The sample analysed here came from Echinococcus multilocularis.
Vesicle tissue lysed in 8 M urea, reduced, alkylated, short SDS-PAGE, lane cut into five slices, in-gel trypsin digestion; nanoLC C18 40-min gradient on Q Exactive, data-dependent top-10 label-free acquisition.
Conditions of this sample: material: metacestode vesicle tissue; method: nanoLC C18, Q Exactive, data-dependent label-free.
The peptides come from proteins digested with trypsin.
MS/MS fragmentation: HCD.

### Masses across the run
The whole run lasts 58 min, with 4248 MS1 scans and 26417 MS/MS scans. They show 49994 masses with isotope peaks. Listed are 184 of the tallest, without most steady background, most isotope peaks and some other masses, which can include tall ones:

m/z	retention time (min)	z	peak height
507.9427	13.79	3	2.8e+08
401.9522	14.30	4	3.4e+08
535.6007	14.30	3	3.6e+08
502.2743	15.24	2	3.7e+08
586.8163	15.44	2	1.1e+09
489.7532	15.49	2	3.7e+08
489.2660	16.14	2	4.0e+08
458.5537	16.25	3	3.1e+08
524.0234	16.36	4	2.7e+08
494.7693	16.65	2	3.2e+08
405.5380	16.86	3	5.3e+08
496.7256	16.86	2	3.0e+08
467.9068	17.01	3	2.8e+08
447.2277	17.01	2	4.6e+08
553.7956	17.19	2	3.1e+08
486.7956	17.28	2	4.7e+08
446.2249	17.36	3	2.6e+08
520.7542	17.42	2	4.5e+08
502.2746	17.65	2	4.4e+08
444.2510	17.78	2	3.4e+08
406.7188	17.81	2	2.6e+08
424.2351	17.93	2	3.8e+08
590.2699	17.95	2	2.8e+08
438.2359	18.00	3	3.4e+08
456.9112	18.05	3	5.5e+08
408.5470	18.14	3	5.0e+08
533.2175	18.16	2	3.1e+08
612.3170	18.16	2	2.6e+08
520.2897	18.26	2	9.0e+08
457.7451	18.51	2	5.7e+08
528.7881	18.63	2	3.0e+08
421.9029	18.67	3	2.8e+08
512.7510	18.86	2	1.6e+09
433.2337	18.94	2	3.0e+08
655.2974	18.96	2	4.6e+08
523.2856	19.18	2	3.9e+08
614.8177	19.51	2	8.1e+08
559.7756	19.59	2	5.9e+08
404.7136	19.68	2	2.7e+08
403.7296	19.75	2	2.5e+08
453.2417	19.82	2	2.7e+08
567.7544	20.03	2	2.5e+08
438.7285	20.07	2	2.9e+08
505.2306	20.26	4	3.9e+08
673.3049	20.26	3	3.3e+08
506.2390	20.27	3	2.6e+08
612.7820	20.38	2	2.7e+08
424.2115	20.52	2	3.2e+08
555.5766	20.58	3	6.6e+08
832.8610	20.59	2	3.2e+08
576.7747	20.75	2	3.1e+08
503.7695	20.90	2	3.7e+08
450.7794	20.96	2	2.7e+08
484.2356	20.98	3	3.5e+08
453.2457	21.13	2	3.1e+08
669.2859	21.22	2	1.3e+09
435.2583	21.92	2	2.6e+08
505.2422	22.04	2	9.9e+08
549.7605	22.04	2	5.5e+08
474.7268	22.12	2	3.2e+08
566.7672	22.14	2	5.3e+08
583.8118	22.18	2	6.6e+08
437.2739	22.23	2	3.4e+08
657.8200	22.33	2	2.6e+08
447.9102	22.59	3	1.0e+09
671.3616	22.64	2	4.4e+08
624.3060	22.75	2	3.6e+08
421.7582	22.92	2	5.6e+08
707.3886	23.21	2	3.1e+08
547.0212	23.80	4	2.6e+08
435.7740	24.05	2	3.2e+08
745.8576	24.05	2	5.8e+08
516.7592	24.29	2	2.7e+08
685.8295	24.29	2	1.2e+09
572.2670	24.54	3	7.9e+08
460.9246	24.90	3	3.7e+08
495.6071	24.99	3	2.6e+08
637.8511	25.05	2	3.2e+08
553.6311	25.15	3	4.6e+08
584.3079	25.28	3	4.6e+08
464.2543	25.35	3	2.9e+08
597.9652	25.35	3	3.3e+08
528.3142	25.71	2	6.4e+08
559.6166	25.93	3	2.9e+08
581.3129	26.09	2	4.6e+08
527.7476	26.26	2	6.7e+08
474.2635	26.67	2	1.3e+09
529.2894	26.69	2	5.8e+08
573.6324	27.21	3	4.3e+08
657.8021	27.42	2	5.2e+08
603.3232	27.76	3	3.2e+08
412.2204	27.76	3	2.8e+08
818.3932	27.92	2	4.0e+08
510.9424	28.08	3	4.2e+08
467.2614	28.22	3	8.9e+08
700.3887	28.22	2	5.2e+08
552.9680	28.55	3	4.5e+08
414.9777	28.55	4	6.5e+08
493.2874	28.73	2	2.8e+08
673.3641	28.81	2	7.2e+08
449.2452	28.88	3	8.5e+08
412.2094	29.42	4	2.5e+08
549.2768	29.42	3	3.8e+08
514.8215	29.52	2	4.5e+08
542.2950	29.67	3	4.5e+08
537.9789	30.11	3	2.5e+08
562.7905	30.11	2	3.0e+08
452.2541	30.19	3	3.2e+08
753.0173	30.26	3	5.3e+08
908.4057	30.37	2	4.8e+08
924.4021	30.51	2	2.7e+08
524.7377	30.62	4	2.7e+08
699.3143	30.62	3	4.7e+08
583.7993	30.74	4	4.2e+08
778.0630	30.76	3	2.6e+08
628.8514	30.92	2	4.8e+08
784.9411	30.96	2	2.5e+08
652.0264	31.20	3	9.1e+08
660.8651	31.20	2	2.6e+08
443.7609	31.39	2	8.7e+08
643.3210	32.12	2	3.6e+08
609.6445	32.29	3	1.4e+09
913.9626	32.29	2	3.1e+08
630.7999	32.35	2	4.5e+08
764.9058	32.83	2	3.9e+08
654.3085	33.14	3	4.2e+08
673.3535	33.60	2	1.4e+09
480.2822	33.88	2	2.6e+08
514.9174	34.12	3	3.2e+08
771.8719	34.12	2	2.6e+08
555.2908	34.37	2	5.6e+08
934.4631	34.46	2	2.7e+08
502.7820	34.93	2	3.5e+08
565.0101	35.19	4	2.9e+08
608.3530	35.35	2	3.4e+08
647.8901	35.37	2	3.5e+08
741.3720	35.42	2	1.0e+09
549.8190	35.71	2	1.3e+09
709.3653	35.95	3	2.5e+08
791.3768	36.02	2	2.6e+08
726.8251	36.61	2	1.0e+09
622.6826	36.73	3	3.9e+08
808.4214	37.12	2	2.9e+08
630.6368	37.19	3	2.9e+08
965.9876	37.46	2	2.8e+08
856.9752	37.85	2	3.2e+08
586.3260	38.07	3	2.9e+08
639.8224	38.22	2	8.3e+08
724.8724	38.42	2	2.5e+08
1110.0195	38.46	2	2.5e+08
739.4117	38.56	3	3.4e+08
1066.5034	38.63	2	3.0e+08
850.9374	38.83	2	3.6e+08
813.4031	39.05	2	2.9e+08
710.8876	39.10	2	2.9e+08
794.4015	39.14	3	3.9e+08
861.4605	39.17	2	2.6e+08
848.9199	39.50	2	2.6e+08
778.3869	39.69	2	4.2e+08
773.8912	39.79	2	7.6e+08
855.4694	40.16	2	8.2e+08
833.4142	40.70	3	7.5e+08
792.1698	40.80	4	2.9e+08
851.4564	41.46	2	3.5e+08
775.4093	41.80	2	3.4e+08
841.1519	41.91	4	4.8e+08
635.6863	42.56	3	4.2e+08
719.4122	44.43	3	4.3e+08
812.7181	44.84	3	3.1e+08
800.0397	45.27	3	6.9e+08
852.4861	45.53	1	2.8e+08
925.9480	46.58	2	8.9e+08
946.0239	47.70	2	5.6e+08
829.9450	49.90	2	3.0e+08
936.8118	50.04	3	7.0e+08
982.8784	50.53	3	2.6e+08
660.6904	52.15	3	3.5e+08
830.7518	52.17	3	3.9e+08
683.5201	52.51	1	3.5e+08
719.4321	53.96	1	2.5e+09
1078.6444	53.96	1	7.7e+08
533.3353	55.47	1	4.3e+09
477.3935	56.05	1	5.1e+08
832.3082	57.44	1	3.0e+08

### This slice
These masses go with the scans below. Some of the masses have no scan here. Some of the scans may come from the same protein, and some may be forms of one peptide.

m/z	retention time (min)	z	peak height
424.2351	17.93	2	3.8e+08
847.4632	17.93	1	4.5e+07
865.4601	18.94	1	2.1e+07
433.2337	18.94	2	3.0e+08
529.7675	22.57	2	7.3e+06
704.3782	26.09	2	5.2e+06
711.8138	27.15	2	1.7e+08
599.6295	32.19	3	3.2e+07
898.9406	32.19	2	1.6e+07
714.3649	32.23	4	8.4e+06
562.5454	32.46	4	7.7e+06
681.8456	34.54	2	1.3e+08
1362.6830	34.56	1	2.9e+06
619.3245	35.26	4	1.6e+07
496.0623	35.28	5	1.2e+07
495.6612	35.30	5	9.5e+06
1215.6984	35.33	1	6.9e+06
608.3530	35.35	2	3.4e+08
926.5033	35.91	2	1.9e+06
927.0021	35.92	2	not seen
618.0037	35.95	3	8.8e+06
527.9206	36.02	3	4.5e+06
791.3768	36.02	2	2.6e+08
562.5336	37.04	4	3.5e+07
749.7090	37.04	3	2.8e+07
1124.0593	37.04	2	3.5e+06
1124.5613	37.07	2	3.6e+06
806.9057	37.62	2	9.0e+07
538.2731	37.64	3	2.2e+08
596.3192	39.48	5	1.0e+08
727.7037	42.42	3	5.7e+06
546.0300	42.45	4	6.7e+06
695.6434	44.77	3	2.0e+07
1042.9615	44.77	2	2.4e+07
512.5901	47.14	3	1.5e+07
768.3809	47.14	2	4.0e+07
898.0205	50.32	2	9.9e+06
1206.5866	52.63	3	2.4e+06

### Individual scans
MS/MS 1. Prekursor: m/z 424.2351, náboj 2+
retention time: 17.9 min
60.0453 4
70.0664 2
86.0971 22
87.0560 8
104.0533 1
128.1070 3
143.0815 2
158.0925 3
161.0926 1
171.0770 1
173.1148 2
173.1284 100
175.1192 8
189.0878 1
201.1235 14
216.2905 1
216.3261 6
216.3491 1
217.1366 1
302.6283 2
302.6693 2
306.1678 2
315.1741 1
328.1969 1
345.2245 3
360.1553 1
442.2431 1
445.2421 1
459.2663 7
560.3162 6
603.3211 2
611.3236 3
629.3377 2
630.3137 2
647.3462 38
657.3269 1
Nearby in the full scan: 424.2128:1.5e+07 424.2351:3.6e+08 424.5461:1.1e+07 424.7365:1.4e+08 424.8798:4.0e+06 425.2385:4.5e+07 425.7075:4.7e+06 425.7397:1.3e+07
Call: SLSTNGLR
How sure: 99%
Protein: Citrate synthase (EmuJ_001028500, A0A068YK77)
Fragment assignments: a1 (60.0453); immonium L/I (86.0971); immonium N (87.0560); y1-NH3 (158.0925); internal-ST-CO (161.0926); internal-ST-H2O (171.0770); a2 (173.1284); y1 (175.1192); internal-ST (189.0878); b2 (201.1235); y6-H2O 2+ (315.1741); y3-NH3 (328.1969); y3 (345.2245); y4-NH3 (442.2431); y4 (459.2663); y5 (560.3162); y6-H2O (629.3377); y6 (647.3462)

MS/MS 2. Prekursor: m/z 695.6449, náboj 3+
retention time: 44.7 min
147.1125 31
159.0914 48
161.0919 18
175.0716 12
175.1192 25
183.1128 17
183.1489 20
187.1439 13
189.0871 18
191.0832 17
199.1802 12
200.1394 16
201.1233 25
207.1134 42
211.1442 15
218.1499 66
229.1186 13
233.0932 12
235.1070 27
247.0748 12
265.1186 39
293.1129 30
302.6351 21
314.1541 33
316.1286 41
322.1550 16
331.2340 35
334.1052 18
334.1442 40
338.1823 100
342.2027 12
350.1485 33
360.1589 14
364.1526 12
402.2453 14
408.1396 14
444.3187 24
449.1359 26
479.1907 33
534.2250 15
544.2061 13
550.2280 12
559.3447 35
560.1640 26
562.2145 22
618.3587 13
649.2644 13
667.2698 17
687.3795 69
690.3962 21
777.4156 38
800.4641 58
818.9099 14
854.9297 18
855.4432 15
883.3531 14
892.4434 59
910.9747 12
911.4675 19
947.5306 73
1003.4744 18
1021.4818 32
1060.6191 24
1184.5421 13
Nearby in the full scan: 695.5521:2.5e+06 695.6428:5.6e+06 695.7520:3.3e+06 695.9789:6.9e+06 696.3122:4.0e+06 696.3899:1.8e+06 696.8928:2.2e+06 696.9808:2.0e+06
Call: STYWEYAYEDSMDLIAK
How sure: 99%
Protein: Citrate synthase (EmuJ_001028500, A0A068YK77)
Fragment assignments: y1 (147.1125); immonium W (159.0914); a2 (161.0919); b2 (189.0871); y2-H2O (200.1394); y2-NH3 (201.1233); y2 (218.1499); y3 (331.2340); internal-DSM (334.1052); internal-DLI (342.2027); internal-MDL (360.1589); internal-EYA (364.1526); internal-YED (408.1396); y4 (444.3187); internal-DSMD (449.1359); internal-YWE (479.1907); internal-WEYA (550.2280); y5 (559.3447); b5-H2O (649.2644); b5 (667.2698); y7 (777.4156); b7-H2O (883.3531); y8 (892.4434); y9-H2O (1003.4744); y9 (1021.4818); y10 (1184.5421)

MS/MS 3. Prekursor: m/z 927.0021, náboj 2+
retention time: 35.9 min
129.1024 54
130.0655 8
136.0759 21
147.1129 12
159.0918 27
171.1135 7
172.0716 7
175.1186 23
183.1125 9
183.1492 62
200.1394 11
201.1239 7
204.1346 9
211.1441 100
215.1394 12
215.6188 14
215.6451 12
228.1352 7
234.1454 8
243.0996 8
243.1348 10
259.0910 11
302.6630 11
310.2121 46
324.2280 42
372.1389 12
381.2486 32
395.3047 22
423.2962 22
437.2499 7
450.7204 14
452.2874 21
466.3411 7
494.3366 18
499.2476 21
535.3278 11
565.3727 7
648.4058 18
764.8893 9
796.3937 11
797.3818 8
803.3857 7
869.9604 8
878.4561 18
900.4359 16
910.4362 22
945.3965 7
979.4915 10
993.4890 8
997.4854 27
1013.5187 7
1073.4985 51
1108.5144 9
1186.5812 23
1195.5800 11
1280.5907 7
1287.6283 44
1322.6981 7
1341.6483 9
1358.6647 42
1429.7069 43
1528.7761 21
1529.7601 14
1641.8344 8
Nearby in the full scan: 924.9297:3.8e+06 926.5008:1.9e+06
Call: LPIVAATIYNSSFRDGK with an M+1 precursor
How sure: 99%
Protein: Citrate synthase (EmuJ_001028500, A0A068YK77)
Fragment assignments: y1-H2O (129.1024); immonium Y (136.0759); y1 (147.1129); internal-VA (171.1135); a2 (183.1492); y2 (204.1346); b2 (211.1441); internal-TI (215.1394); internal-PIV (310.2121); b3 (324.2280); internal-PIVA (381.2486); a4 (395.3047); b4 (423.2962); internal-PIVAA (452.2874); a5 (466.3411); b5 (494.3366); b6 (565.3727); b7-H2O (648.4058); y14 2+ (764.8893); y7 (796.3937); y16 2+ (869.9604); y8 (910.4362); y9 (1073.4985); y10 (1186.5812); y11 (1287.6283); y12-NH3 (1341.6483); y12 (1358.6647); y13 (1429.7069); y14 (1528.7761)

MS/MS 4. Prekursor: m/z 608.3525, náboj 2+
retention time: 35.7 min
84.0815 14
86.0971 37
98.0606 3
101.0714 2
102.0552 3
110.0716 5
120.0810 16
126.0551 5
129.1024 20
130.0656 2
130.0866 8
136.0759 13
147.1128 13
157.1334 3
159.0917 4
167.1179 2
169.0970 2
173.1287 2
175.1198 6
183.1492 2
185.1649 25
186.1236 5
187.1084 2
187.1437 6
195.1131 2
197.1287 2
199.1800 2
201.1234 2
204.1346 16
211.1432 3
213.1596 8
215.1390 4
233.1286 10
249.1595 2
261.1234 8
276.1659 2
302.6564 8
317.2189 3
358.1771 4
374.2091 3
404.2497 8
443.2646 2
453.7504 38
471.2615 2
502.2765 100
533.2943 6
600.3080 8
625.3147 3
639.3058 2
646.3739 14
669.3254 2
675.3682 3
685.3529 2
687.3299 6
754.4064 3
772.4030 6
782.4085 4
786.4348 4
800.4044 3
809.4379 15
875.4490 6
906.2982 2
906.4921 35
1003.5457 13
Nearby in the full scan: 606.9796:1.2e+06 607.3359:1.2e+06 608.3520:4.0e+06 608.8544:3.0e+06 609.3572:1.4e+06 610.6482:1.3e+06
Call: LVPPYLESLGK
How sure: 99%
Protein: Citrate synthase (EmuJ_001028500, A0A068YK77)
Fragment assignments: immonium K-NH3 (84.0815); immonium L/I (86.0971); immonium E (102.0552); y1-H2O (129.1024); y1-NH3 (130.0866); immonium Y (136.0759); y1 (147.1128); internal-PP-CO (167.1179); internal-SL-CO (173.1287); a2 (185.1649); y2-H2O (186.1236); y2-NH3 (187.1084); internal-PP (195.1131); internal-VP (197.1287); internal-SL (201.1234); y2 (204.1346); b2 (213.1596); internal-PY-CO (233.1286); internal-PY (261.1234); y3 (317.2189); internal-PPY (358.1771); internal-PYL (374.2091); y4 (404.2497); y8 2+ (453.7504); internal-PPYL (471.2615); y9 2+ (502.2765); y5 (533.2943); y6 (646.3739); internal-PPYLES (687.3299); y7 (809.4379); y8 (906.4921); y9 (1003.5457)

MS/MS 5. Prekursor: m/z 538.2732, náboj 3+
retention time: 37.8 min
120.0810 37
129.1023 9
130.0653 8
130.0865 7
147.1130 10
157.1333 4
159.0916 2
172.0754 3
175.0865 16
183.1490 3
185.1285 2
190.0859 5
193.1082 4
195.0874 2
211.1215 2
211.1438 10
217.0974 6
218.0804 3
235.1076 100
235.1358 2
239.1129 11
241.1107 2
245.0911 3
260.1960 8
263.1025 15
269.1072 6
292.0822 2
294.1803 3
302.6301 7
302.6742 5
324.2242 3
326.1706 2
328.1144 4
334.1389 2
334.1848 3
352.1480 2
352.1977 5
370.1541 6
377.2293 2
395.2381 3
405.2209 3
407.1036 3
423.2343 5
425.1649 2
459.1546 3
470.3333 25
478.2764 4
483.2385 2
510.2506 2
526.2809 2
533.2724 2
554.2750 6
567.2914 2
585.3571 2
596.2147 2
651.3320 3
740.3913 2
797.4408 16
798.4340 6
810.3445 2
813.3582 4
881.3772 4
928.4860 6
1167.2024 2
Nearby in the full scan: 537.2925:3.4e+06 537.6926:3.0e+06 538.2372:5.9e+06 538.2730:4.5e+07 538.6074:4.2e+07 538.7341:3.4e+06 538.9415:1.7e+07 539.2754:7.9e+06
Call: DFALTHMPDDPLIK
How sure: 99%
Protein: Citrate synthase (EmuJ_001028500, A0A068YK77)
Fragment assignments: immonium F (120.0810); y1-H2O (129.1023); y1-NH3 (130.0865); y1 (147.1130); internal-AL-CO (157.1333); internal-PL-CO (183.1490); internal-AL (185.1285); internal-PL (211.1438); a2 (235.1076); internal-TH (239.1129); internal-HM-CO (241.1107); b2-H2O (245.0911); y2 (260.1960); b2 (263.1025); internal-HM (269.1072); internal-DPL (326.1706); internal-PDD (328.1144); b3 (334.1389); internal-LTH-H2O (334.1848); internal-LTH (352.1977); internal-THM (370.1541); internal-ALTH (423.2343); internal-PDDP (425.1649); internal-MPDD (459.1546); y4 (470.3333); internal-LTHM (483.2385); y9 2+ (533.2724); y5 (585.3571); internal-PDDPLI (651.3320); y13-H2O 2+ (740.3913); y7 (797.4408); y8 (928.4860)

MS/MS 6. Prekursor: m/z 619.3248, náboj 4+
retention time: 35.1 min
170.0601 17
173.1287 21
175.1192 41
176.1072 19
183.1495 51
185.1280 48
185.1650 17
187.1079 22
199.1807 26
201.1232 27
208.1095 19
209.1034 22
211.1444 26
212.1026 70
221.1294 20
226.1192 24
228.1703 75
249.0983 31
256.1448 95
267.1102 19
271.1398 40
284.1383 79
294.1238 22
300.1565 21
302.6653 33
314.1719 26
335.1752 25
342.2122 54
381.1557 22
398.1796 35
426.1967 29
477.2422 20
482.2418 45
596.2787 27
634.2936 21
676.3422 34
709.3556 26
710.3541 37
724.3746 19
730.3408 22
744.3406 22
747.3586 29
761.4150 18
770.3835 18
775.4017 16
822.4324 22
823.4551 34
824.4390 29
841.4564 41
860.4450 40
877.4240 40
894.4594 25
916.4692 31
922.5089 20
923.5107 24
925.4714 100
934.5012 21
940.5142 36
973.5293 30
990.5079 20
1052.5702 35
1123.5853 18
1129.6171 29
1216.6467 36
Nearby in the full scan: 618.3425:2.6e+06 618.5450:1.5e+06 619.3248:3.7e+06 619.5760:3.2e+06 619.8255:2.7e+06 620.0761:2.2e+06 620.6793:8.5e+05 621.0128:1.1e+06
Call: VKNPWPNVDAHSGVLLQHFGMK
How sure: 99%
Protein: Citrate synthase (EmuJ_001028500, A0A068YK77)
Fragment assignments: b2-NH3 (211.1444); b2 (228.1703); y3 (335.1752); b3 (342.2122); internal-NPW (398.1796); internal-PNVD (426.1967); y4 (482.2418); internal-PNVDAH (634.2936); y6-NH3 (730.3408); y6 (747.3586); y14 2+ (770.3835); y7 (860.4450); y17-H2O 2+ (916.4692); y17 2+ (925.4714); y8 (973.5293); y10 (1129.6171); y11 (1216.6467)

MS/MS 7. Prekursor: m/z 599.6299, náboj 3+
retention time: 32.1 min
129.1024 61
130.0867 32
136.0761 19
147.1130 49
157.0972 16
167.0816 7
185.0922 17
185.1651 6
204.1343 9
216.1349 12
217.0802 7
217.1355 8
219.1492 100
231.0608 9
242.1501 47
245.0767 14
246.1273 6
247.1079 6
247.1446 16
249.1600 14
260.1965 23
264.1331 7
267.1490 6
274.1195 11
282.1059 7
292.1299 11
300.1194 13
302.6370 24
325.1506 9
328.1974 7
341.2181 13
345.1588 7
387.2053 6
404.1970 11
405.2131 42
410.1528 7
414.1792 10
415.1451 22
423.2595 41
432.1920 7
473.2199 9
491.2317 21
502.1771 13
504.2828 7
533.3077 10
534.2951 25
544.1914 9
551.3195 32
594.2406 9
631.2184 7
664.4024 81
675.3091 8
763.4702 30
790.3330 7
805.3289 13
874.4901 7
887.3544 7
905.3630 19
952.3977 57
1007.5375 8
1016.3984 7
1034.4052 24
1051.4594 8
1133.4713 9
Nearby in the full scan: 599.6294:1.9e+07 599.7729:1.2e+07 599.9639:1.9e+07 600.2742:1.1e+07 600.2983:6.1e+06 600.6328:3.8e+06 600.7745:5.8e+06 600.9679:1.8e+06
Call: SKGMSPSDDEVLQYIK
How sure: 99%
Protein: Citrate synthase (EmuJ_001028500, A0A068YK77)
Fragment assignments: y1-H2O (129.1024); y1-NH3 (130.0867); immonium Y (136.0761); y1 (147.1130); internal-SP-CO (157.0972); internal-SP-H2O (167.0816); internal-SP (185.0922); b2 (216.1349); internal-DE-CO (217.0802); internal-DD (231.0608); internal-LQ (242.1501); internal-DE (245.0767); y2 (260.1965); internal-QY-CO (264.1331); internal-PSD-H2O (282.1059); internal-QY (292.1299); internal-PSD (300.1194); internal-VLQ (341.2181); b4 (404.1970); internal-LQY (405.2131); internal-PSDD (415.1451); y3 (423.2595); b5-H2O (473.2199); b5 (491.2317); y8 2+ (504.2828); y4-H2O (533.3077); y4-NH3 (534.2951); internal-PSDDE (544.1914); y4 (551.3195); y5 (664.4024); b7 (675.3091); y6 (763.4702); b8 (790.3330); y7-H2O (874.4901); b9-H2O (887.3544); b9 (905.3630); y8 (1007.5375); b10-H2O (1016.3984); b10 (1034.4052); b11 (1133.4713)

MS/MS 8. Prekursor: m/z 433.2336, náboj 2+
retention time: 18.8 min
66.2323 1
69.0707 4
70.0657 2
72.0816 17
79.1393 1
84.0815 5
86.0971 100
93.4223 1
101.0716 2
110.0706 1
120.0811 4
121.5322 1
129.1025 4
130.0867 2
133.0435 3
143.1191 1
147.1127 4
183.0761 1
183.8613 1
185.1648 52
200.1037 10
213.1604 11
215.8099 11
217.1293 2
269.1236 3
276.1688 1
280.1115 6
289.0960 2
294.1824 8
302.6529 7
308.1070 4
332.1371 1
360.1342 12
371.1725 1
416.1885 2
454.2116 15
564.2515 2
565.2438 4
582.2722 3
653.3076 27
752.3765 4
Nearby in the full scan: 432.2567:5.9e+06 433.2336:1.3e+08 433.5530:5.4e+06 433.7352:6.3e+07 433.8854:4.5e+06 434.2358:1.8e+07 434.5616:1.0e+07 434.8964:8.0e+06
Call: IVAQC(cam)FK
How sure: 99%
Protein: Citrate synthase (EmuJ_001028500, A0A068YK77)
Fragment assignments: immonium V (72.0816); immonium K-NH3 (84.0815); immonium L/I (86.0971); immonium Q (101.0716); immonium F (120.0811); y1-H2O (129.1025); y1-NH3 (130.0867); immonium C(cam) (133.0435); y1 (147.1127); a2 (185.1648); internal-AQ (200.1037); b2 (213.1604); y2-H2O (276.1688); internal-C(cam)F-CO (280.1115); internal-QC(cam) (289.0960); y2 (294.1824); internal-C(cam)F (308.1070); internal-AQC(cam) (360.1342); y3 (454.2116); y4-NH3 (565.2438); y4 (582.2722); y5 (653.3076); y6 (752.3765)

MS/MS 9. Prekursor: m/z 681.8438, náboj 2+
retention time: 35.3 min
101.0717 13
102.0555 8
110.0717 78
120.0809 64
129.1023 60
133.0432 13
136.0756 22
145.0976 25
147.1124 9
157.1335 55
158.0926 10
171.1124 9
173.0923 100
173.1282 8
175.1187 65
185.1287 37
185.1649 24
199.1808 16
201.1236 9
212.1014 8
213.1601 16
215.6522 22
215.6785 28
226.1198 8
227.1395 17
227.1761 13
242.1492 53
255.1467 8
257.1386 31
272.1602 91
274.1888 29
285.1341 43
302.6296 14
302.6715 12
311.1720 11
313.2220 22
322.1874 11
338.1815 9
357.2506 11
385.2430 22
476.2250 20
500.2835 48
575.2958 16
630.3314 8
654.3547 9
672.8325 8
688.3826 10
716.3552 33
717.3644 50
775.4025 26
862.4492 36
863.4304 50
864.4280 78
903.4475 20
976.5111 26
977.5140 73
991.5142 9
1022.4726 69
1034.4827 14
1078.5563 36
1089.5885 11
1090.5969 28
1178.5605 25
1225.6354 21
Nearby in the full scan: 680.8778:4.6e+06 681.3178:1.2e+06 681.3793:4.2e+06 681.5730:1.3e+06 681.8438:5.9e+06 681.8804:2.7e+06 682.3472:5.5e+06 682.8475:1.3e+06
Call: ALGVC(cam)SSLVWDR
How sure: 99%
Protein: Citrate synthase (EmuJ_001028500, A0A068YK77)
Fragment assignments: immonium C(cam) (133.0432); a2 (157.1335); y1-NH3 (158.0926); y1 (175.1187); b2 (185.1287); b3 (242.1492); y3 (476.2250); y4 (575.2958); precursor-H2O 2+ (672.8325); y5 (688.3826); y6 (775.4025); y7 (862.4492); y8 (1022.4726); y10 (1178.5605)
Probable co-eluting peptide: TAVILFSEPEVR/2 at m/z 680.88, with b2 (173.0923); b3 (272.1602); y2 (274.1888); b4 (385.2430); y4 (500.2835); y6 (716.3552); y7 (863.4304); y8 (976.5111); y9 (1089.5885)

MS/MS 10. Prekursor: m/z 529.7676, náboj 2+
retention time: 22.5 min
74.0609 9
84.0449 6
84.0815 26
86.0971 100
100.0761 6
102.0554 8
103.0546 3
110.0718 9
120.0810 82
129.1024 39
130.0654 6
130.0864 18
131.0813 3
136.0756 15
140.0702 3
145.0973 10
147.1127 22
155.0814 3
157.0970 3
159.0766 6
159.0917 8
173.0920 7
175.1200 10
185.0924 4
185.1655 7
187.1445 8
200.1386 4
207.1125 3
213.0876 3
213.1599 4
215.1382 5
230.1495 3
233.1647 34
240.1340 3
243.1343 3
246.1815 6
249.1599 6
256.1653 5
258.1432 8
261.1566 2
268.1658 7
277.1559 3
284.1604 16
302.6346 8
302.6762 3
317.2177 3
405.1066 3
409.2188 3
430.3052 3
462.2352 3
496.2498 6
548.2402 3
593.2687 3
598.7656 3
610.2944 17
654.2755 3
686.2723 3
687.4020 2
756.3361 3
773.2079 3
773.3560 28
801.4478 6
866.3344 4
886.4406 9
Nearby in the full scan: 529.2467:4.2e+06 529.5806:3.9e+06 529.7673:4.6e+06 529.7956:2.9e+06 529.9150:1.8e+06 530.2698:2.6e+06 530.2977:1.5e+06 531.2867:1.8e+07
Call: ATIYNSSFR
How sure: 99%
Protein: Citrate synthase (EmuJ_001028500, A0A068YK77)
Fragment assignments: immonium T (74.0609); immonium L/I (86.0971); immonium F (120.0810); immonium Y (136.0756); a2 (145.0973); b2-H2O (155.0814); b2 (173.0920); y1 (175.1200); internal-TI-CO (187.1445); internal-TI (215.1382); internal-IY-CO (249.1599); b3-H2O (268.1658); internal-IY (277.1559); y3 (409.2188); y4 (496.2498); y5-NH3 (593.2687); y5 (610.2944); y6-NH3 (756.3361); y6 (773.3560); y7 (886.4406)

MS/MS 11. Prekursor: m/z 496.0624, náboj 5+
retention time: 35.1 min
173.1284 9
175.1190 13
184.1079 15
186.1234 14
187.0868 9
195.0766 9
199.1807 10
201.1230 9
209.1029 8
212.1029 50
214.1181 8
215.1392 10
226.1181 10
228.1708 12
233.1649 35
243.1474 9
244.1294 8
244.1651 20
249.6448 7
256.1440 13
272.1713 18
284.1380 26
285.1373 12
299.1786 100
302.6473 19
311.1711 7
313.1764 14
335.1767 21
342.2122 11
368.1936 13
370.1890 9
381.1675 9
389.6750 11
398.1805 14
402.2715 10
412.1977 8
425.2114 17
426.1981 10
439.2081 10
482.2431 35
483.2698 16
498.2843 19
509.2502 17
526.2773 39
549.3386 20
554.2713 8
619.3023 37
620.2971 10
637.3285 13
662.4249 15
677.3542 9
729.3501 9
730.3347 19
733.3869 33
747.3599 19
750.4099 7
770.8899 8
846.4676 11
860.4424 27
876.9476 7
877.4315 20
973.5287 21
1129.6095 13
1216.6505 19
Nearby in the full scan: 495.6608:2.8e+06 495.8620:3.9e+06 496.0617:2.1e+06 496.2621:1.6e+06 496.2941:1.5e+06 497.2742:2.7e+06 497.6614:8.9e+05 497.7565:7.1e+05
Call: VKNPWPNVDAHSGVLLQHFGMK with an M+2 precursor
How sure: 98%
Protein: Citrate synthase (EmuJ_001028500, A0A068YK77)
Fragment assignments: internal-SGV-H2O (226.1181); b2 (228.1708); internal-SGV (244.1294); internal-PNV (311.1711); b5 2+ (313.1764); y3 (335.1767); b3 (342.2122); internal-NPW (398.1805); internal-PNVD (426.1981); y4 (482.2431); internal-KNPW (526.2773); y5 (619.3023); y12 2+ (677.3542); y6-NH3 (730.3347); y6 (747.3599); y7 (860.4424); y16 2+ (876.9476); y8 (973.5287); y10 (1129.6095); y11 (1216.6505)

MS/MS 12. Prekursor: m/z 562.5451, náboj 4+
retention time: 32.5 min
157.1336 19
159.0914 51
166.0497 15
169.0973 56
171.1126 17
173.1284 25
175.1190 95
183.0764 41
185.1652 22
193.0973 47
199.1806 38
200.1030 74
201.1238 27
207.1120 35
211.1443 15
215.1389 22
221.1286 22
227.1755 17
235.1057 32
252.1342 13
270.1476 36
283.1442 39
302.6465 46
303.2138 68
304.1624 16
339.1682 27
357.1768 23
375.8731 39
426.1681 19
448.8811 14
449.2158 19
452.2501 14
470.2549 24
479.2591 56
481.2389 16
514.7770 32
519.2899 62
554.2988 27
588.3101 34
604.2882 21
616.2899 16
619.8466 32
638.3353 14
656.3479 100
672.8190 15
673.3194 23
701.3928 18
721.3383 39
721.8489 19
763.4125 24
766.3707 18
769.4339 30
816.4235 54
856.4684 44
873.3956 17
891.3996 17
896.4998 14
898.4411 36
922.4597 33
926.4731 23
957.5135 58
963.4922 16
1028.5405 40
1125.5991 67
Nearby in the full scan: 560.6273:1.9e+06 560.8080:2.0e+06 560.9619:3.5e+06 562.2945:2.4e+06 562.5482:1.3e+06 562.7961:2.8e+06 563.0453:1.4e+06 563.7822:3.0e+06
Call: AQWTFSSTVLPATSIHSEKR with an M+1 precursor
How sure: 90%
Protein: Methionine--tRNA ligase, cytoplasmic (EmuJ_000972000, A0A068YB62)
Fragment assignments: immonium W (159.0914); internal-PA (169.0973); internal-TV-CO (173.1284); y1 (175.1190); b2-NH3 (183.0764); b2 (200.1030); internal-TV (201.1238); internal-FS-CO (207.1120); internal-LP (211.1443); internal-FS (235.1057); y2 (303.2138); internal-PATS (357.1768); y10 3+ (375.8731); y8-H2O 2+ (470.2549); y8 2+ (479.2591); y9 2+ (514.7770); y4 (519.2899); y10-H2O 2+ (554.2988); b5-H2O (616.2899); y11 2+ (619.8466); y5-H2O (638.3353); y5 (656.3479); b6 (721.3383); y14 2+ (763.4125); y6 (769.4339); y7 (856.4684); b8-H2O (891.3996); y8 (957.5135); y9 (1028.5405); y10 (1125.5991)

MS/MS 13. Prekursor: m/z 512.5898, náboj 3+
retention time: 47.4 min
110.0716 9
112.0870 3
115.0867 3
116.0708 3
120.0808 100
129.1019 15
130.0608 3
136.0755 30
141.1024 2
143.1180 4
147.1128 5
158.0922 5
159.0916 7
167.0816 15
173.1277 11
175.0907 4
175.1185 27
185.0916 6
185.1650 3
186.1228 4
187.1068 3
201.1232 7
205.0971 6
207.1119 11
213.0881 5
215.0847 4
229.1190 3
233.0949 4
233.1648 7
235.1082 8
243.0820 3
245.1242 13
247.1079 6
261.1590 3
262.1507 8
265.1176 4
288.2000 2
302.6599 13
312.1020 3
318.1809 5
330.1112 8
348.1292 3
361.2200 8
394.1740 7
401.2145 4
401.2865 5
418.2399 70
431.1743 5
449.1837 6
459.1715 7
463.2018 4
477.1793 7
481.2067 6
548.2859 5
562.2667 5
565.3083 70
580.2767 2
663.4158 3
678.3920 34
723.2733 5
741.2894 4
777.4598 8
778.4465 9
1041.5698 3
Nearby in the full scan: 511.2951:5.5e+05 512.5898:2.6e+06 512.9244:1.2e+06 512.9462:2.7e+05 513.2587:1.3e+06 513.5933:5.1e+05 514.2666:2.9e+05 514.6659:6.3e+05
Call: EMSFYTVLFGVSR
How sure: 99%
Protein: Citrate synthase (EmuJ_001028500, A0A068YK77)
Fragment assignments: immonium R-NH3 (112.0870); immonium F (120.0808); immonium Y (136.0755); y1-NH3 (158.0922); internal-TV-CO (173.1277); y1 (175.1185); internal-VS (187.1068); internal-TV (201.1232); internal-FG (205.0971); internal-SF-CO (207.1119); a2 (233.0949); internal-LF-CO (233.1648); internal-SF (235.1082); b2-H2O (243.0820); y2-NH3 (245.1242); internal-YT-H2O (247.1079); internal-LF (261.1590); y2 (262.1507); internal-YT (265.1176); internal-LFG (318.1809); b3-H2O (330.1112); y3 (361.2200); y4-NH3 (401.2145); y4 (418.2399); b4-H2O (477.1793); y5-NH3 (548.2859); y5 (565.3083); y6 (678.3920); b6-H2O (741.2894); y7 (777.4598); y9 (1041.5698)

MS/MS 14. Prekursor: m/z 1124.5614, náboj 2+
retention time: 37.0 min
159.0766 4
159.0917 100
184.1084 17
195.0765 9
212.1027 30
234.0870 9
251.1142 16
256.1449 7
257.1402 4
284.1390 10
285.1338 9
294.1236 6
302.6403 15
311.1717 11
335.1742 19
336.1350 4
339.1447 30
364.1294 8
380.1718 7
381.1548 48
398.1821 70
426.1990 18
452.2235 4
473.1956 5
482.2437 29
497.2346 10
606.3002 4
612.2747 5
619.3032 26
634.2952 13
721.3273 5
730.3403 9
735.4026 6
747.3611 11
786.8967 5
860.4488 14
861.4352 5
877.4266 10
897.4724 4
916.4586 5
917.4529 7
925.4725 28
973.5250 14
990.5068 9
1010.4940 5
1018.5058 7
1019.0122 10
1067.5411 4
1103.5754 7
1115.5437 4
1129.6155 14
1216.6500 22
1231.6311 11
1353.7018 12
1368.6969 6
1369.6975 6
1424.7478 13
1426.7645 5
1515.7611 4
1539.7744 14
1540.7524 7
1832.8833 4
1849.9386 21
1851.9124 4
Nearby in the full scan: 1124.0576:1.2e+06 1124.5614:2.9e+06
Call: NPWPNVDAHSGVLLQHFGMK with an M+1 precursor
How sure: 99%
Protein: Citrate synthase (EmuJ_001028500, A0A068YK77)
Fragment assignments: immonium W (159.0917); a2 (184.1084); b2-NH3 (195.0765); b2 (212.1027); internal-PW-CO (256.1449); internal-HF-CO (257.1402); internal-PW (284.1390); internal-HF (285.1338); internal-PNV (311.1717); y3 (335.1742); internal-FGM (336.1350); b3-H2O (380.1718); b3-NH3 (381.1548); b3 (398.1821); internal-PNVD (426.1990); internal-HFGM (473.1956); y4 (482.2437); internal-PNVDA (497.2346); y5 (619.3032); internal-PNVDAH (634.2952); y6-NH3 (730.3403); y6 (747.3611); y7 (860.4488); y17-H2O 2+ (916.4586); y17 2+ (925.4725); y8 (973.5250); y18 2+ (1018.5058); y18 2+ 13C (1019.0122); precursor-NH3 2+ (1115.5437); y10 (1129.6155); y11 (1216.6500); y12 (1353.7018); y13 (1424.7478); y14 (1539.7744); y17 (1849.9386)

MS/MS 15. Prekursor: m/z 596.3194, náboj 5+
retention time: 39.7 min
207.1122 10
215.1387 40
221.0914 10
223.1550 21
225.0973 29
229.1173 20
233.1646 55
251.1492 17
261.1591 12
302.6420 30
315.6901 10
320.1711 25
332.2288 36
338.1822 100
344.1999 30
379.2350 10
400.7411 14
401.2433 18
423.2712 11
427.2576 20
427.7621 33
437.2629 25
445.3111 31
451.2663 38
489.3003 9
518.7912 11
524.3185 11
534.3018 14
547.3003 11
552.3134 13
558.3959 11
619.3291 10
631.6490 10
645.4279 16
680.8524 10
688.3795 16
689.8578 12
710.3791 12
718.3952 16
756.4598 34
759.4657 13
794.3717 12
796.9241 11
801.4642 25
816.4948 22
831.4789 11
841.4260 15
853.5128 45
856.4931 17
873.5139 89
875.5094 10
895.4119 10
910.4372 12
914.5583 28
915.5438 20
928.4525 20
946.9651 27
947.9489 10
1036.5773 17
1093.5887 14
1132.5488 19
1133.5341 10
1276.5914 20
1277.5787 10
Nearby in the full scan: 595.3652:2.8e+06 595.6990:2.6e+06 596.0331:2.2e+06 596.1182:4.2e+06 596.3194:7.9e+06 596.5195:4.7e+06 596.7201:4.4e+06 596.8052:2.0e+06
Call: no confident match
Part of the spectrum fits: TIISHIPDDRLIMSFGSGYGGNSLLGKK/5 at m/z 596.12, with b2 (215.1387); y3 (332.2288); y4 (445.3111); b5 (552.3134); y5 (558.3959); y6 (645.4279); y8 (816.4948); y9 (873.5139); y10 (1036.5773)

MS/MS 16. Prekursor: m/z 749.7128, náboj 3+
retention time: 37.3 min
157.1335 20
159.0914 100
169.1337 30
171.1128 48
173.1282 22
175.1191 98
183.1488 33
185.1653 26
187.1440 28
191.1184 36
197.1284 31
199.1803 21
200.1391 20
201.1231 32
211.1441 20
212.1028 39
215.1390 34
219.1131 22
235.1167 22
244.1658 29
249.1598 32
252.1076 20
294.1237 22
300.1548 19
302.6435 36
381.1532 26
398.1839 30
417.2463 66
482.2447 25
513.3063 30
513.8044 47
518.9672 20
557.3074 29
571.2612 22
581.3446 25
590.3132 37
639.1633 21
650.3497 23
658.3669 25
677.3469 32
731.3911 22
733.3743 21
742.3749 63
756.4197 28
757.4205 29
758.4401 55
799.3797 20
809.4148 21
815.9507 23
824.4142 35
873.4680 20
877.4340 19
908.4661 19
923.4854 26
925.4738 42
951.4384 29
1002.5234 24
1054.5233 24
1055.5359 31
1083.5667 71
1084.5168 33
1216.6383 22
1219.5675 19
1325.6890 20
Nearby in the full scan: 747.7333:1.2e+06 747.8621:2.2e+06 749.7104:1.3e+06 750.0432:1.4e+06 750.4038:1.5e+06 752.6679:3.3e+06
Compared with scan 6, this peptide measures about 227.15 Da lighter. Shared peaks include that scan's y4, y11 and y17 2+.
Call: NPWPNVDAHSGVLLQHFGMK
How sure: 90%
Protein: Citrate synthase (EmuJ_001028500, A0A068YK77)
Fragment assignments: immonium W (159.0914); b2 (212.1028); b3-NH3 (381.1532); b3 (398.1839); y4 (482.2447); y12 2+ (677.3469); b14-NH3 2+ (742.3749); y17 2+ (925.4738); y11 (1216.6383)

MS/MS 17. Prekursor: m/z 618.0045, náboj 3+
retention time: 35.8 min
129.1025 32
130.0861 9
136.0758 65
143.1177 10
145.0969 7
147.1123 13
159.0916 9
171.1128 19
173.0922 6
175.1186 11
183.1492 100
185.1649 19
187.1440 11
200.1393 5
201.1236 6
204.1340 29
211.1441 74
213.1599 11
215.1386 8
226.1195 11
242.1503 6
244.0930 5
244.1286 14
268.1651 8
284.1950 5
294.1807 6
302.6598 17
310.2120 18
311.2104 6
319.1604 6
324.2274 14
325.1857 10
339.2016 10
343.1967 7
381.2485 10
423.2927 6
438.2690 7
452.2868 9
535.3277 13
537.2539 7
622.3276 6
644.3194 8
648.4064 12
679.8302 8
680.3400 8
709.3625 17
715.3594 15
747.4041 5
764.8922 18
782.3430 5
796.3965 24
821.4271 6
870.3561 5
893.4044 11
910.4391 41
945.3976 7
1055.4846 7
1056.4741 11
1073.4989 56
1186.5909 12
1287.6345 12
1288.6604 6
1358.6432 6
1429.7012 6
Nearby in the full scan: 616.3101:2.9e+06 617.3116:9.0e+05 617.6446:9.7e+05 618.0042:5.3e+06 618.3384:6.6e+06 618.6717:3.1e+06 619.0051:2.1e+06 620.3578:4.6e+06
Call: LPIVAATIYNSSFRDGK
How sure: 99%
Protein: Citrate synthase (EmuJ_001028500, A0A068YK77)
Fragment assignments: y1-H2O (129.1025); y1-NH3 (130.0861); immonium Y (136.0758); internal-VA-CO (143.1177); internal-AT-CO (145.0969); y1 (147.1123); internal-VA (171.1128); internal-AT (173.0922); a2 (183.1492); internal-IV-CO (185.1649); internal-TI-CO (187.1440); y2 (204.1340); b2 (211.1441); internal-IV (213.1599); internal-TI (215.1386); internal-AAT-H2O (226.1195); internal-VAA (242.1503); internal-AAT (244.1286); internal-IVA (284.1950); y5-H2O 2+ (302.6598); internal-PIV (310.2120); y3 (319.1604); b3 (324.2274); internal-VAAT (343.1967); internal-PIVA (381.2485); b4 (423.2927); internal-PIVAA (452.2868); y9 2+ (537.2539); y5 (622.3276); y11 2+ (644.3194); b7-H2O (648.4064); y12 2+ (679.8302); y6 (709.3625); y13 2+ (715.3594); y14 2+ (764.8922); y7 (796.3965); y15 2+ (821.4271); y8-NH3 (893.4044); y8 (910.4391); y9-H2O (1055.4846); y9-NH3 (1056.4741); y9 (1073.4989); y10 (1186.5909); y11 (1287.6345); y13 (1429.7012)

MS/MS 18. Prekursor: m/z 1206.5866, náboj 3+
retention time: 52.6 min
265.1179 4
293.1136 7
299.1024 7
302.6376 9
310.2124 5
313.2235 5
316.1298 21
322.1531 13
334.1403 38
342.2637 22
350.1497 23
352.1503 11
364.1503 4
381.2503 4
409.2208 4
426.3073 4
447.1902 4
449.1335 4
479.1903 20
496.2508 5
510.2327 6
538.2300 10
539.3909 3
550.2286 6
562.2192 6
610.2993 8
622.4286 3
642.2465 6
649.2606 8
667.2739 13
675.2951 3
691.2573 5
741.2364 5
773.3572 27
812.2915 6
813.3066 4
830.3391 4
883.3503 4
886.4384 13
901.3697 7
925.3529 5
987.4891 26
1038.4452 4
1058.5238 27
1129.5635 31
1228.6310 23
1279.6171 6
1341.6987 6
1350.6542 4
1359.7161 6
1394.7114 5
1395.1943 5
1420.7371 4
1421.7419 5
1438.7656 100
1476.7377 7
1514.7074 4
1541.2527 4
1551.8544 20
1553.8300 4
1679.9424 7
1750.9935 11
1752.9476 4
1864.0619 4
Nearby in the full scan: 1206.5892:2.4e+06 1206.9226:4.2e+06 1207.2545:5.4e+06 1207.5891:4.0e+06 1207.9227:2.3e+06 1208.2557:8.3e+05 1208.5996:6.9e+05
Relative to scan 2, this peptide measures about 1532.83 Da heavier. Shared peaks include that scan's b5. Shifted by that mass: scan 2's y1 to 1679.9424 (y15 here), y2 to 1750.9935 (y16 here), y3 to 1864.0619 (y17 here).
Call: STYWEYAYEDSMDLIAKLPIVAATIYNSSFR
How sure: 99%
Protein: Citrate synthase (EmuJ_001028500, A0A068YK77)
Fragment assignments: internal-TY (265.1179); internal-EY (293.1136); internal-PIV (310.2124); internal-IAK (313.2235); internal-WE (316.1298); internal-YW-CO (322.1531); b3-H2O (334.1403); internal-YW (350.1497); b3 (352.1503); internal-EYA (364.1503); internal-PIVA (381.2503); y3 (409.2208); internal-LIAK (426.3073); internal-SMDL (447.1902); internal-DSMD (449.1335); internal-YWE (479.1903); y4 (496.2508); a4 (510.2327); b4 (538.2300); internal-WEYA (550.2286); y5 (610.2993); b5-H2O (649.2606); b5 (667.2739); y6 (773.3572); b6 (830.3391); b7-H2O (883.3503); y7 (886.4384); b7 (901.3697); y8 (987.4891); y9 (1058.5238); y10 (1129.5635); y11 (1228.6310); y12 (1341.6987); y25 2+ (1394.7114); y13-NH3 (1421.7419); y13 (1438.7656); y14 (1551.8544); y15 (1679.9424); y16 (1750.9935); y17 (1864.0619)

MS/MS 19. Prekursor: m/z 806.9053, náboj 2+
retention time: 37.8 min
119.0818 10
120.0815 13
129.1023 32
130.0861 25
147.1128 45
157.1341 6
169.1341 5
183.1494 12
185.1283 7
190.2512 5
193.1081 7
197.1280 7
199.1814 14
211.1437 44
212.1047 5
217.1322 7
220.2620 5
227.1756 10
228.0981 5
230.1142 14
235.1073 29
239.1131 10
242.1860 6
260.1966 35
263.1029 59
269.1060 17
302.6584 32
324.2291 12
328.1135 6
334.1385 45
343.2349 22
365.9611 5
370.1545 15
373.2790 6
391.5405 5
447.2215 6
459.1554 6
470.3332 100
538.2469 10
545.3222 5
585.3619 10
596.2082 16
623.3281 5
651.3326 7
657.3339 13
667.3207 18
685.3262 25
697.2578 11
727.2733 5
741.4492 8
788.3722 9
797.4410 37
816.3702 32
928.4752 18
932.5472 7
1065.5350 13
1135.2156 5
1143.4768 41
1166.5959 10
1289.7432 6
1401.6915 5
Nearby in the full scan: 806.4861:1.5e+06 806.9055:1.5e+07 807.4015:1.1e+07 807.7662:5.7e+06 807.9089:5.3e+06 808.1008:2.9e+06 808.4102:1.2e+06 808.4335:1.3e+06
The same neutral mass as scan 5, in a different charge state and at about the same time. Shared peaks include that scan's b2, b3, y1, y2, y4, y5, y7 and y8.
Call: DFALTHMPDDPLIK
How sure: 99%
Protein: Citrate synthase (EmuJ_001028500, A0A068YK77)
Fragment assignments: immonium F (120.0815); y1-H2O (129.1023); y1-NH3 (130.0861); y1 (147.1128); internal-AL-CO (157.1341); internal-PL-CO (183.1494); internal-AL (185.1283); internal-LI-CO (199.1814); internal-PL (211.1437); internal-LI (227.1756); a2 (235.1073); internal-TH (239.1131); y2-H2O (242.1860); y2 (260.1966); b2 (263.1029); internal-HM (269.1060); internal-PLI (324.2291); internal-PDD (328.1135); b3 (334.1385); internal-THM (370.1545); y3 (373.2790); b4 (447.2215); internal-MPDD (459.1554); y4 (470.3332); internal-PDDPL (538.2469); y5 (585.3619); internal-PDDPLI (651.3326); a6 (657.3339); b6-H2O (667.3207); b6 (685.3262); a7 (788.3722); y7 (797.4410); b7 (816.3702); y8 (928.4752); y9 (1065.5350); b10 (1143.4768); y10 (1166.5959)

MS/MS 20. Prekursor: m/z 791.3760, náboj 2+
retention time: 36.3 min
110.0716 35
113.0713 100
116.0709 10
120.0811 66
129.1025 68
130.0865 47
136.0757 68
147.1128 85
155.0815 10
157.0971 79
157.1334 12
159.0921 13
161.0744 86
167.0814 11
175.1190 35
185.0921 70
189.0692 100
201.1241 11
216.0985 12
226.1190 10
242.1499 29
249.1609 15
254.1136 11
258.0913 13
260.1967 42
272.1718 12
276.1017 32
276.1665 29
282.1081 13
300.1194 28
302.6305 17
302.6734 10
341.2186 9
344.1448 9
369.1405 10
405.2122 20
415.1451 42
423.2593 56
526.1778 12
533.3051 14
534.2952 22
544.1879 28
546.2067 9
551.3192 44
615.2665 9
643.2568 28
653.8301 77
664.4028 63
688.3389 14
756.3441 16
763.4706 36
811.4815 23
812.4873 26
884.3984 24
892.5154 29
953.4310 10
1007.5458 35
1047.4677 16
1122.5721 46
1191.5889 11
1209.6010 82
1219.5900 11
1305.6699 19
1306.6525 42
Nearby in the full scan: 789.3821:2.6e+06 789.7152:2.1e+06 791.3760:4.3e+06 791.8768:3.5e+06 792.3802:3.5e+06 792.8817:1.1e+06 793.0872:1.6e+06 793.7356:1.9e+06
Compared with scan 7, this peptide measures about 215.13 Da lighter. Recurring here: that scan's y1, y2, y3, y4, y5, y6 and y8. Moved by the same mass: scan 7's b4 to 189.0692 (b2 here), b5 to 276.1017 (b3 here).
Call: GMSPSDDEVLQYIK
How sure: 99%
Protein: Citrate synthase (EmuJ_001028500, A0A068YK77)
Fragment assignments: y1-H2O (129.1025); y1-NH3 (130.0865); immonium Y (136.0757); y1 (147.1128); internal-SP-CO (157.0971); a2 (161.0744); internal-SP-H2O (167.0814); internal-SP (185.0921); b2 (189.0692); internal-LQ (242.1499); b3-H2O (258.0913); y2 (260.1967); b3 (276.1017); internal-PSD-H2O (282.1081); internal-PSD (300.1194); internal-VLQ (341.2186); internal-DEV (344.1448); internal-LQY (405.2122); internal-PSDD (415.1451); y3 (423.2593); y4-H2O (533.3051); y4-NH3 (534.2952); internal-PSDDE (544.1879); y4 (551.3192); internal-PSDDEV (643.2568); y11 2+ (653.8301); y5 (664.4028); y12-H2O 2+ (688.3389); y6 (763.4706); y7 (892.5154); y8 (1007.5458); y9 (1122.5721); y10-H2O (1191.5889); y10 (1209.6010); y11 (1306.6525)

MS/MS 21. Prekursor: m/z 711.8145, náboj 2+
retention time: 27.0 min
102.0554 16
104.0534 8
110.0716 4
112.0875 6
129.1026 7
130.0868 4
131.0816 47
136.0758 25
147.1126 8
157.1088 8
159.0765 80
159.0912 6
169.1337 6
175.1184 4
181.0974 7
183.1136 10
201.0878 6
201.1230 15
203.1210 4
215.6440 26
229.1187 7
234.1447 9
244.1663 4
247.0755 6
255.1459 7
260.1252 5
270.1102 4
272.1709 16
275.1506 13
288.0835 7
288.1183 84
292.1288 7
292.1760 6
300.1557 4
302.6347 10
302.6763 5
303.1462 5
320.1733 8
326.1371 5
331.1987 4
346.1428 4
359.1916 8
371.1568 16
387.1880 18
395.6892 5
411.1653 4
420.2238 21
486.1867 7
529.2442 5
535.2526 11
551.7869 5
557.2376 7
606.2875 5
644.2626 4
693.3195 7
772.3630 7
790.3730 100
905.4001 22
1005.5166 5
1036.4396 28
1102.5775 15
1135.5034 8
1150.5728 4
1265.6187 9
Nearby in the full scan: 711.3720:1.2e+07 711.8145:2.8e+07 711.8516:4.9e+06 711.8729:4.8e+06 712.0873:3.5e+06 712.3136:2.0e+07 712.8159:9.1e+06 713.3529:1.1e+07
Call: SAEVMDPSADWSK
How sure: 99%
Protein: Citrate synthase (EmuJ_001028500, A0A068YK77)
Fragment assignments: immonium E (102.0554); immonium M (104.0534); y1-H2O (129.1026); y1-NH3 (130.0868); a2 (131.0816); y1 (147.1126); b2 (159.0765); immonium W (159.0912); internal-AE (201.0878); internal-EV-CO (201.1230); internal-EV (229.1187); y2 (234.1447); internal-MD (247.0755); a3 (260.1252); b3-H2O (270.1102); b3 (288.1183); internal-AEV (300.1557); internal-VMD (346.1428); a4 (359.1916); internal-DPSA (371.1568); b4 (387.1880); y7 2+ (395.6892); y3 (420.2238); y4 (535.2526); internal-PSADW (557.2376); y5 (606.2875); internal-PSADWS (644.2626); y6 (693.3195); y7-H2O (772.3630); y7 (790.3730); y8 (905.4001); y9 (1036.4396); y10 (1135.5034)

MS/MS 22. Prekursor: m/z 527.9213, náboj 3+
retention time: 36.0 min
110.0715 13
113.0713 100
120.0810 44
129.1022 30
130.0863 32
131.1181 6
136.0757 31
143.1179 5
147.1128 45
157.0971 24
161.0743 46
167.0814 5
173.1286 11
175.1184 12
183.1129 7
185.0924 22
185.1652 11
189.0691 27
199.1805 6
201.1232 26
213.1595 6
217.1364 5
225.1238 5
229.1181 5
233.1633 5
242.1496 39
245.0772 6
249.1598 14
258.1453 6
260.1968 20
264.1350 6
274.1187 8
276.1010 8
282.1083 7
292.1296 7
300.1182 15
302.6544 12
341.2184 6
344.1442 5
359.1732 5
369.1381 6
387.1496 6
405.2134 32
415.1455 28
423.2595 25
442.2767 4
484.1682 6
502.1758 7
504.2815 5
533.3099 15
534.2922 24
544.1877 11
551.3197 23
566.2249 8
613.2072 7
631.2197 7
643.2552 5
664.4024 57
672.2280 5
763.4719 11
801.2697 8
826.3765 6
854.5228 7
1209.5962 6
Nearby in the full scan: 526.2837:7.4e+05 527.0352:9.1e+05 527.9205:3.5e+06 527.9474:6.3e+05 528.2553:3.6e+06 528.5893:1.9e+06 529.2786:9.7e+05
The same neutral mass as scan 20, at another charge and at about the same time. Shared peaks include scan 20's b3, y1, y2, y3, y4, y5, y6 and y10.
Call: GMSPSDDEVLQYIK
How sure: 99%
Protein: Citrate synthase (EmuJ_001028500, A0A068YK77)
Fragment assignments: y1-H2O (129.1022); y1-NH3 (130.0863); immonium Y (136.0757); y1 (147.1128); a2 (161.0743); b2 (189.0691); y2 (260.1968); b3 (276.1010); internal-PSD-H2O (282.1083); internal-PSD (300.1182); internal-VLQ (341.2184); internal-DEV (344.1442); internal-SPSD (387.1496); internal-LQY (405.2134); internal-PSDD (415.1455); y3 (423.2595); internal-VLQY (504.2815); y4-H2O (533.3099); y4-NH3 (534.2922); internal-PSDDE (544.1877); y4 (551.3197); internal-PSDDEV (643.2552); y5 (664.4024); b7-H2O (672.2280); y6 (763.4719); b8-H2O (801.2697); y10 (1209.5962)

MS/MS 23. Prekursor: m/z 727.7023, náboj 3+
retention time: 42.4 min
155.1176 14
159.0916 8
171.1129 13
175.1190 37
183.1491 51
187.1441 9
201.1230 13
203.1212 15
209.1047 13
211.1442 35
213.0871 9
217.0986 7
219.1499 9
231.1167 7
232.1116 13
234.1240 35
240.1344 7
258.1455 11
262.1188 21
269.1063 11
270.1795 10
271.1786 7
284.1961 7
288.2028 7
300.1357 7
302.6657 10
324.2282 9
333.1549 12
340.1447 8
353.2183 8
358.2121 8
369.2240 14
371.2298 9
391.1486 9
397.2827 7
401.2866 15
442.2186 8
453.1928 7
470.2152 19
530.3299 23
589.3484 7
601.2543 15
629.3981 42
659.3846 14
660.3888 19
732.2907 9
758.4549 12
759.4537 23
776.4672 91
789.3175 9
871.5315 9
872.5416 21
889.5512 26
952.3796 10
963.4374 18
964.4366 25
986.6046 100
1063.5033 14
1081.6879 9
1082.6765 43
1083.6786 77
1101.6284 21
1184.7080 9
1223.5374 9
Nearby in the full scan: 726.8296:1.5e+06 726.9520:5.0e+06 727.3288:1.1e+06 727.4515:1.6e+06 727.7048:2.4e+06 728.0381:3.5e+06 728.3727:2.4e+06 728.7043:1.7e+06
Call: NFAHMMGYKDPLFVELLR
How sure: 99%
Protein: Citrate synthase (EmuJ_001028500, A0A068YK77)
Fragment assignments: y1 (175.1190); internal-PL-CO (183.1491); internal-AH (209.1047); internal-PL (211.1442); internal-DP (213.0871); a2 (234.1240); b2 (262.1188); internal-HM (269.1063); y2-NH3 (271.1786); y2 (288.2028); b3 (333.1549); internal-AHM (340.1447); internal-PLF (358.2121); y3 (401.2866); a4 (442.2186); b4-NH3 (453.1928); b4 (470.2152); y4 (530.3299); b5 (601.2543); y5 (629.3981); b6 (732.2907); y6-H2O (758.4549); y6 (776.4672); b7 (789.3175); y7 (889.5512); b8 (952.3796); y8 (986.6046); y9 (1101.6284)
Probable co-eluting peptide: LGVTPILVATAVAAR/2 at m/z 726.45, with b2 (171.1129); b3 (270.1795); b4 (371.2298); y7 (659.3846); y9 (871.5315)

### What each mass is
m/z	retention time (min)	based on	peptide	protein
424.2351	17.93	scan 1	SLSTNGLR	Citrate synthase (A0A068YK77)
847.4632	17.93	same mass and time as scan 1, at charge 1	SLSTNGLR	Citrate synthase (A0A068YK77)
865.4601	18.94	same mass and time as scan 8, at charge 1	IVAQC(cam)FK	Citrate synthase (A0A068YK77)
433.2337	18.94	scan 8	IVAQC(cam)FK	Citrate synthase (A0A068YK77)
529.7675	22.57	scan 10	ATIYNSSFR	Citrate synthase (A0A068YK77)
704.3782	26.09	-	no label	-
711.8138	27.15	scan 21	SAEVMDPSADWSK	Citrate synthase (A0A068YK77)
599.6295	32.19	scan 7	SKGMSPSDDEVLQYIK	Citrate synthase (A0A068YK77)
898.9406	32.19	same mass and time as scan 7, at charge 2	SKGMSPSDDEVLQYIK	Citrate synthase (A0A068YK77)
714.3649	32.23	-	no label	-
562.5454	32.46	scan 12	AQWTFSSTVLPATSIHSEKR with an M+1 precursor	Methionine--tRNA ligase, cytoplasmic (A0A068YB62)
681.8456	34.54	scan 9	ALGVC(cam)SSLVWDR	Citrate synthase (A0A068YK77)
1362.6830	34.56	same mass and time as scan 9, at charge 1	ALGVC(cam)SSLVWDR	Citrate synthase (A0A068YK77)
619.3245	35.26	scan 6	VKNPWPNVDAHSGVLLQHFGMK	Citrate synthase (A0A068YK77)
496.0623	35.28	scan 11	VKNPWPNVDAHSGVLLQHFGMK with an M+2 precursor	Citrate synthase (A0A068YK77)
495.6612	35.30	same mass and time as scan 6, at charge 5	VKNPWPNVDAHSGVLLQHFGMK	Citrate synthase (A0A068YK77)
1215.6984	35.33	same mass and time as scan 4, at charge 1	LVPPYLESLGK	Citrate synthase (A0A068YK77)
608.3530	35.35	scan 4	LVPPYLESLGK	Citrate synthase (A0A068YK77)
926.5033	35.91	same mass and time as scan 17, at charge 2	LPIVAATIYNSSFRDGK	Citrate synthase (A0A068YK77)
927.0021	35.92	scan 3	LPIVAATIYNSSFRDGK with an M+1 precursor	Citrate synthase (A0A068YK77)
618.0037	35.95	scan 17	LPIVAATIYNSSFRDGK	Citrate synthase (A0A068YK77)
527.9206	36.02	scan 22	GMSPSDDEVLQYIK	Citrate synthase (A0A068YK77)
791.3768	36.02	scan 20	GMSPSDDEVLQYIK	Citrate synthase (A0A068YK77)
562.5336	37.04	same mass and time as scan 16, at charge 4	NPWPNVDAHSGVLLQHFGMK	Citrate synthase (A0A068YK77)
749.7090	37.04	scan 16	NPWPNVDAHSGVLLQHFGMK	Citrate synthase (A0A068YK77)
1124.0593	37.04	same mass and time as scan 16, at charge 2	NPWPNVDAHSGVLLQHFGMK	Citrate synthase (A0A068YK77)
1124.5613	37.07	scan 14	NPWPNVDAHSGVLLQHFGMK with an M+1 precursor	Citrate synthase (A0A068YK77)
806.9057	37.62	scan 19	DFALTHMPDDPLIK	Citrate synthase (A0A068YK77)
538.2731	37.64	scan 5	DFALTHMPDDPLIK	Citrate synthase (A0A068YK77)
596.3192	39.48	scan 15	no label	-
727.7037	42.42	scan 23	NFAHMMGYKDPLFVELLR	Citrate synthase (A0A068YK77)
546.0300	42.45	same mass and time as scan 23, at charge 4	NFAHMMGYKDPLFVELLR	Citrate synthase (A0A068YK77)
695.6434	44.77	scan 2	STYWEYAYEDSMDLIAK	Citrate synthase (A0A068YK77)
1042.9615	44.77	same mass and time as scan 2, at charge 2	STYWEYAYEDSMDLIAK	Citrate synthase (A0A068YK77)
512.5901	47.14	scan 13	EMSFYTVLFGVSR	Citrate synthase (A0A068YK77)
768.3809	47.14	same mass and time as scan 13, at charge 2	EMSFYTVLFGVSR	Citrate synthase (A0A068YK77)
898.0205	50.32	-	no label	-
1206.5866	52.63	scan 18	STYWEYAYEDSMDLIAKLPIVAATIYNSSFR	Citrate synthase (A0A068YK77)

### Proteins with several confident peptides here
- Scans 1, 2, 3, 4, 5, 6, 7, 8, 9, 10, 11, 13, 14, 16, 17, 18, 19, 20, 21, 22 and 23: 16 peptides of Citrate synthase (EmuJ_001028500, A0A068YK77). These scans cover residues 193-257, 319-334, 363-441 and 452-459 of its 465 residues.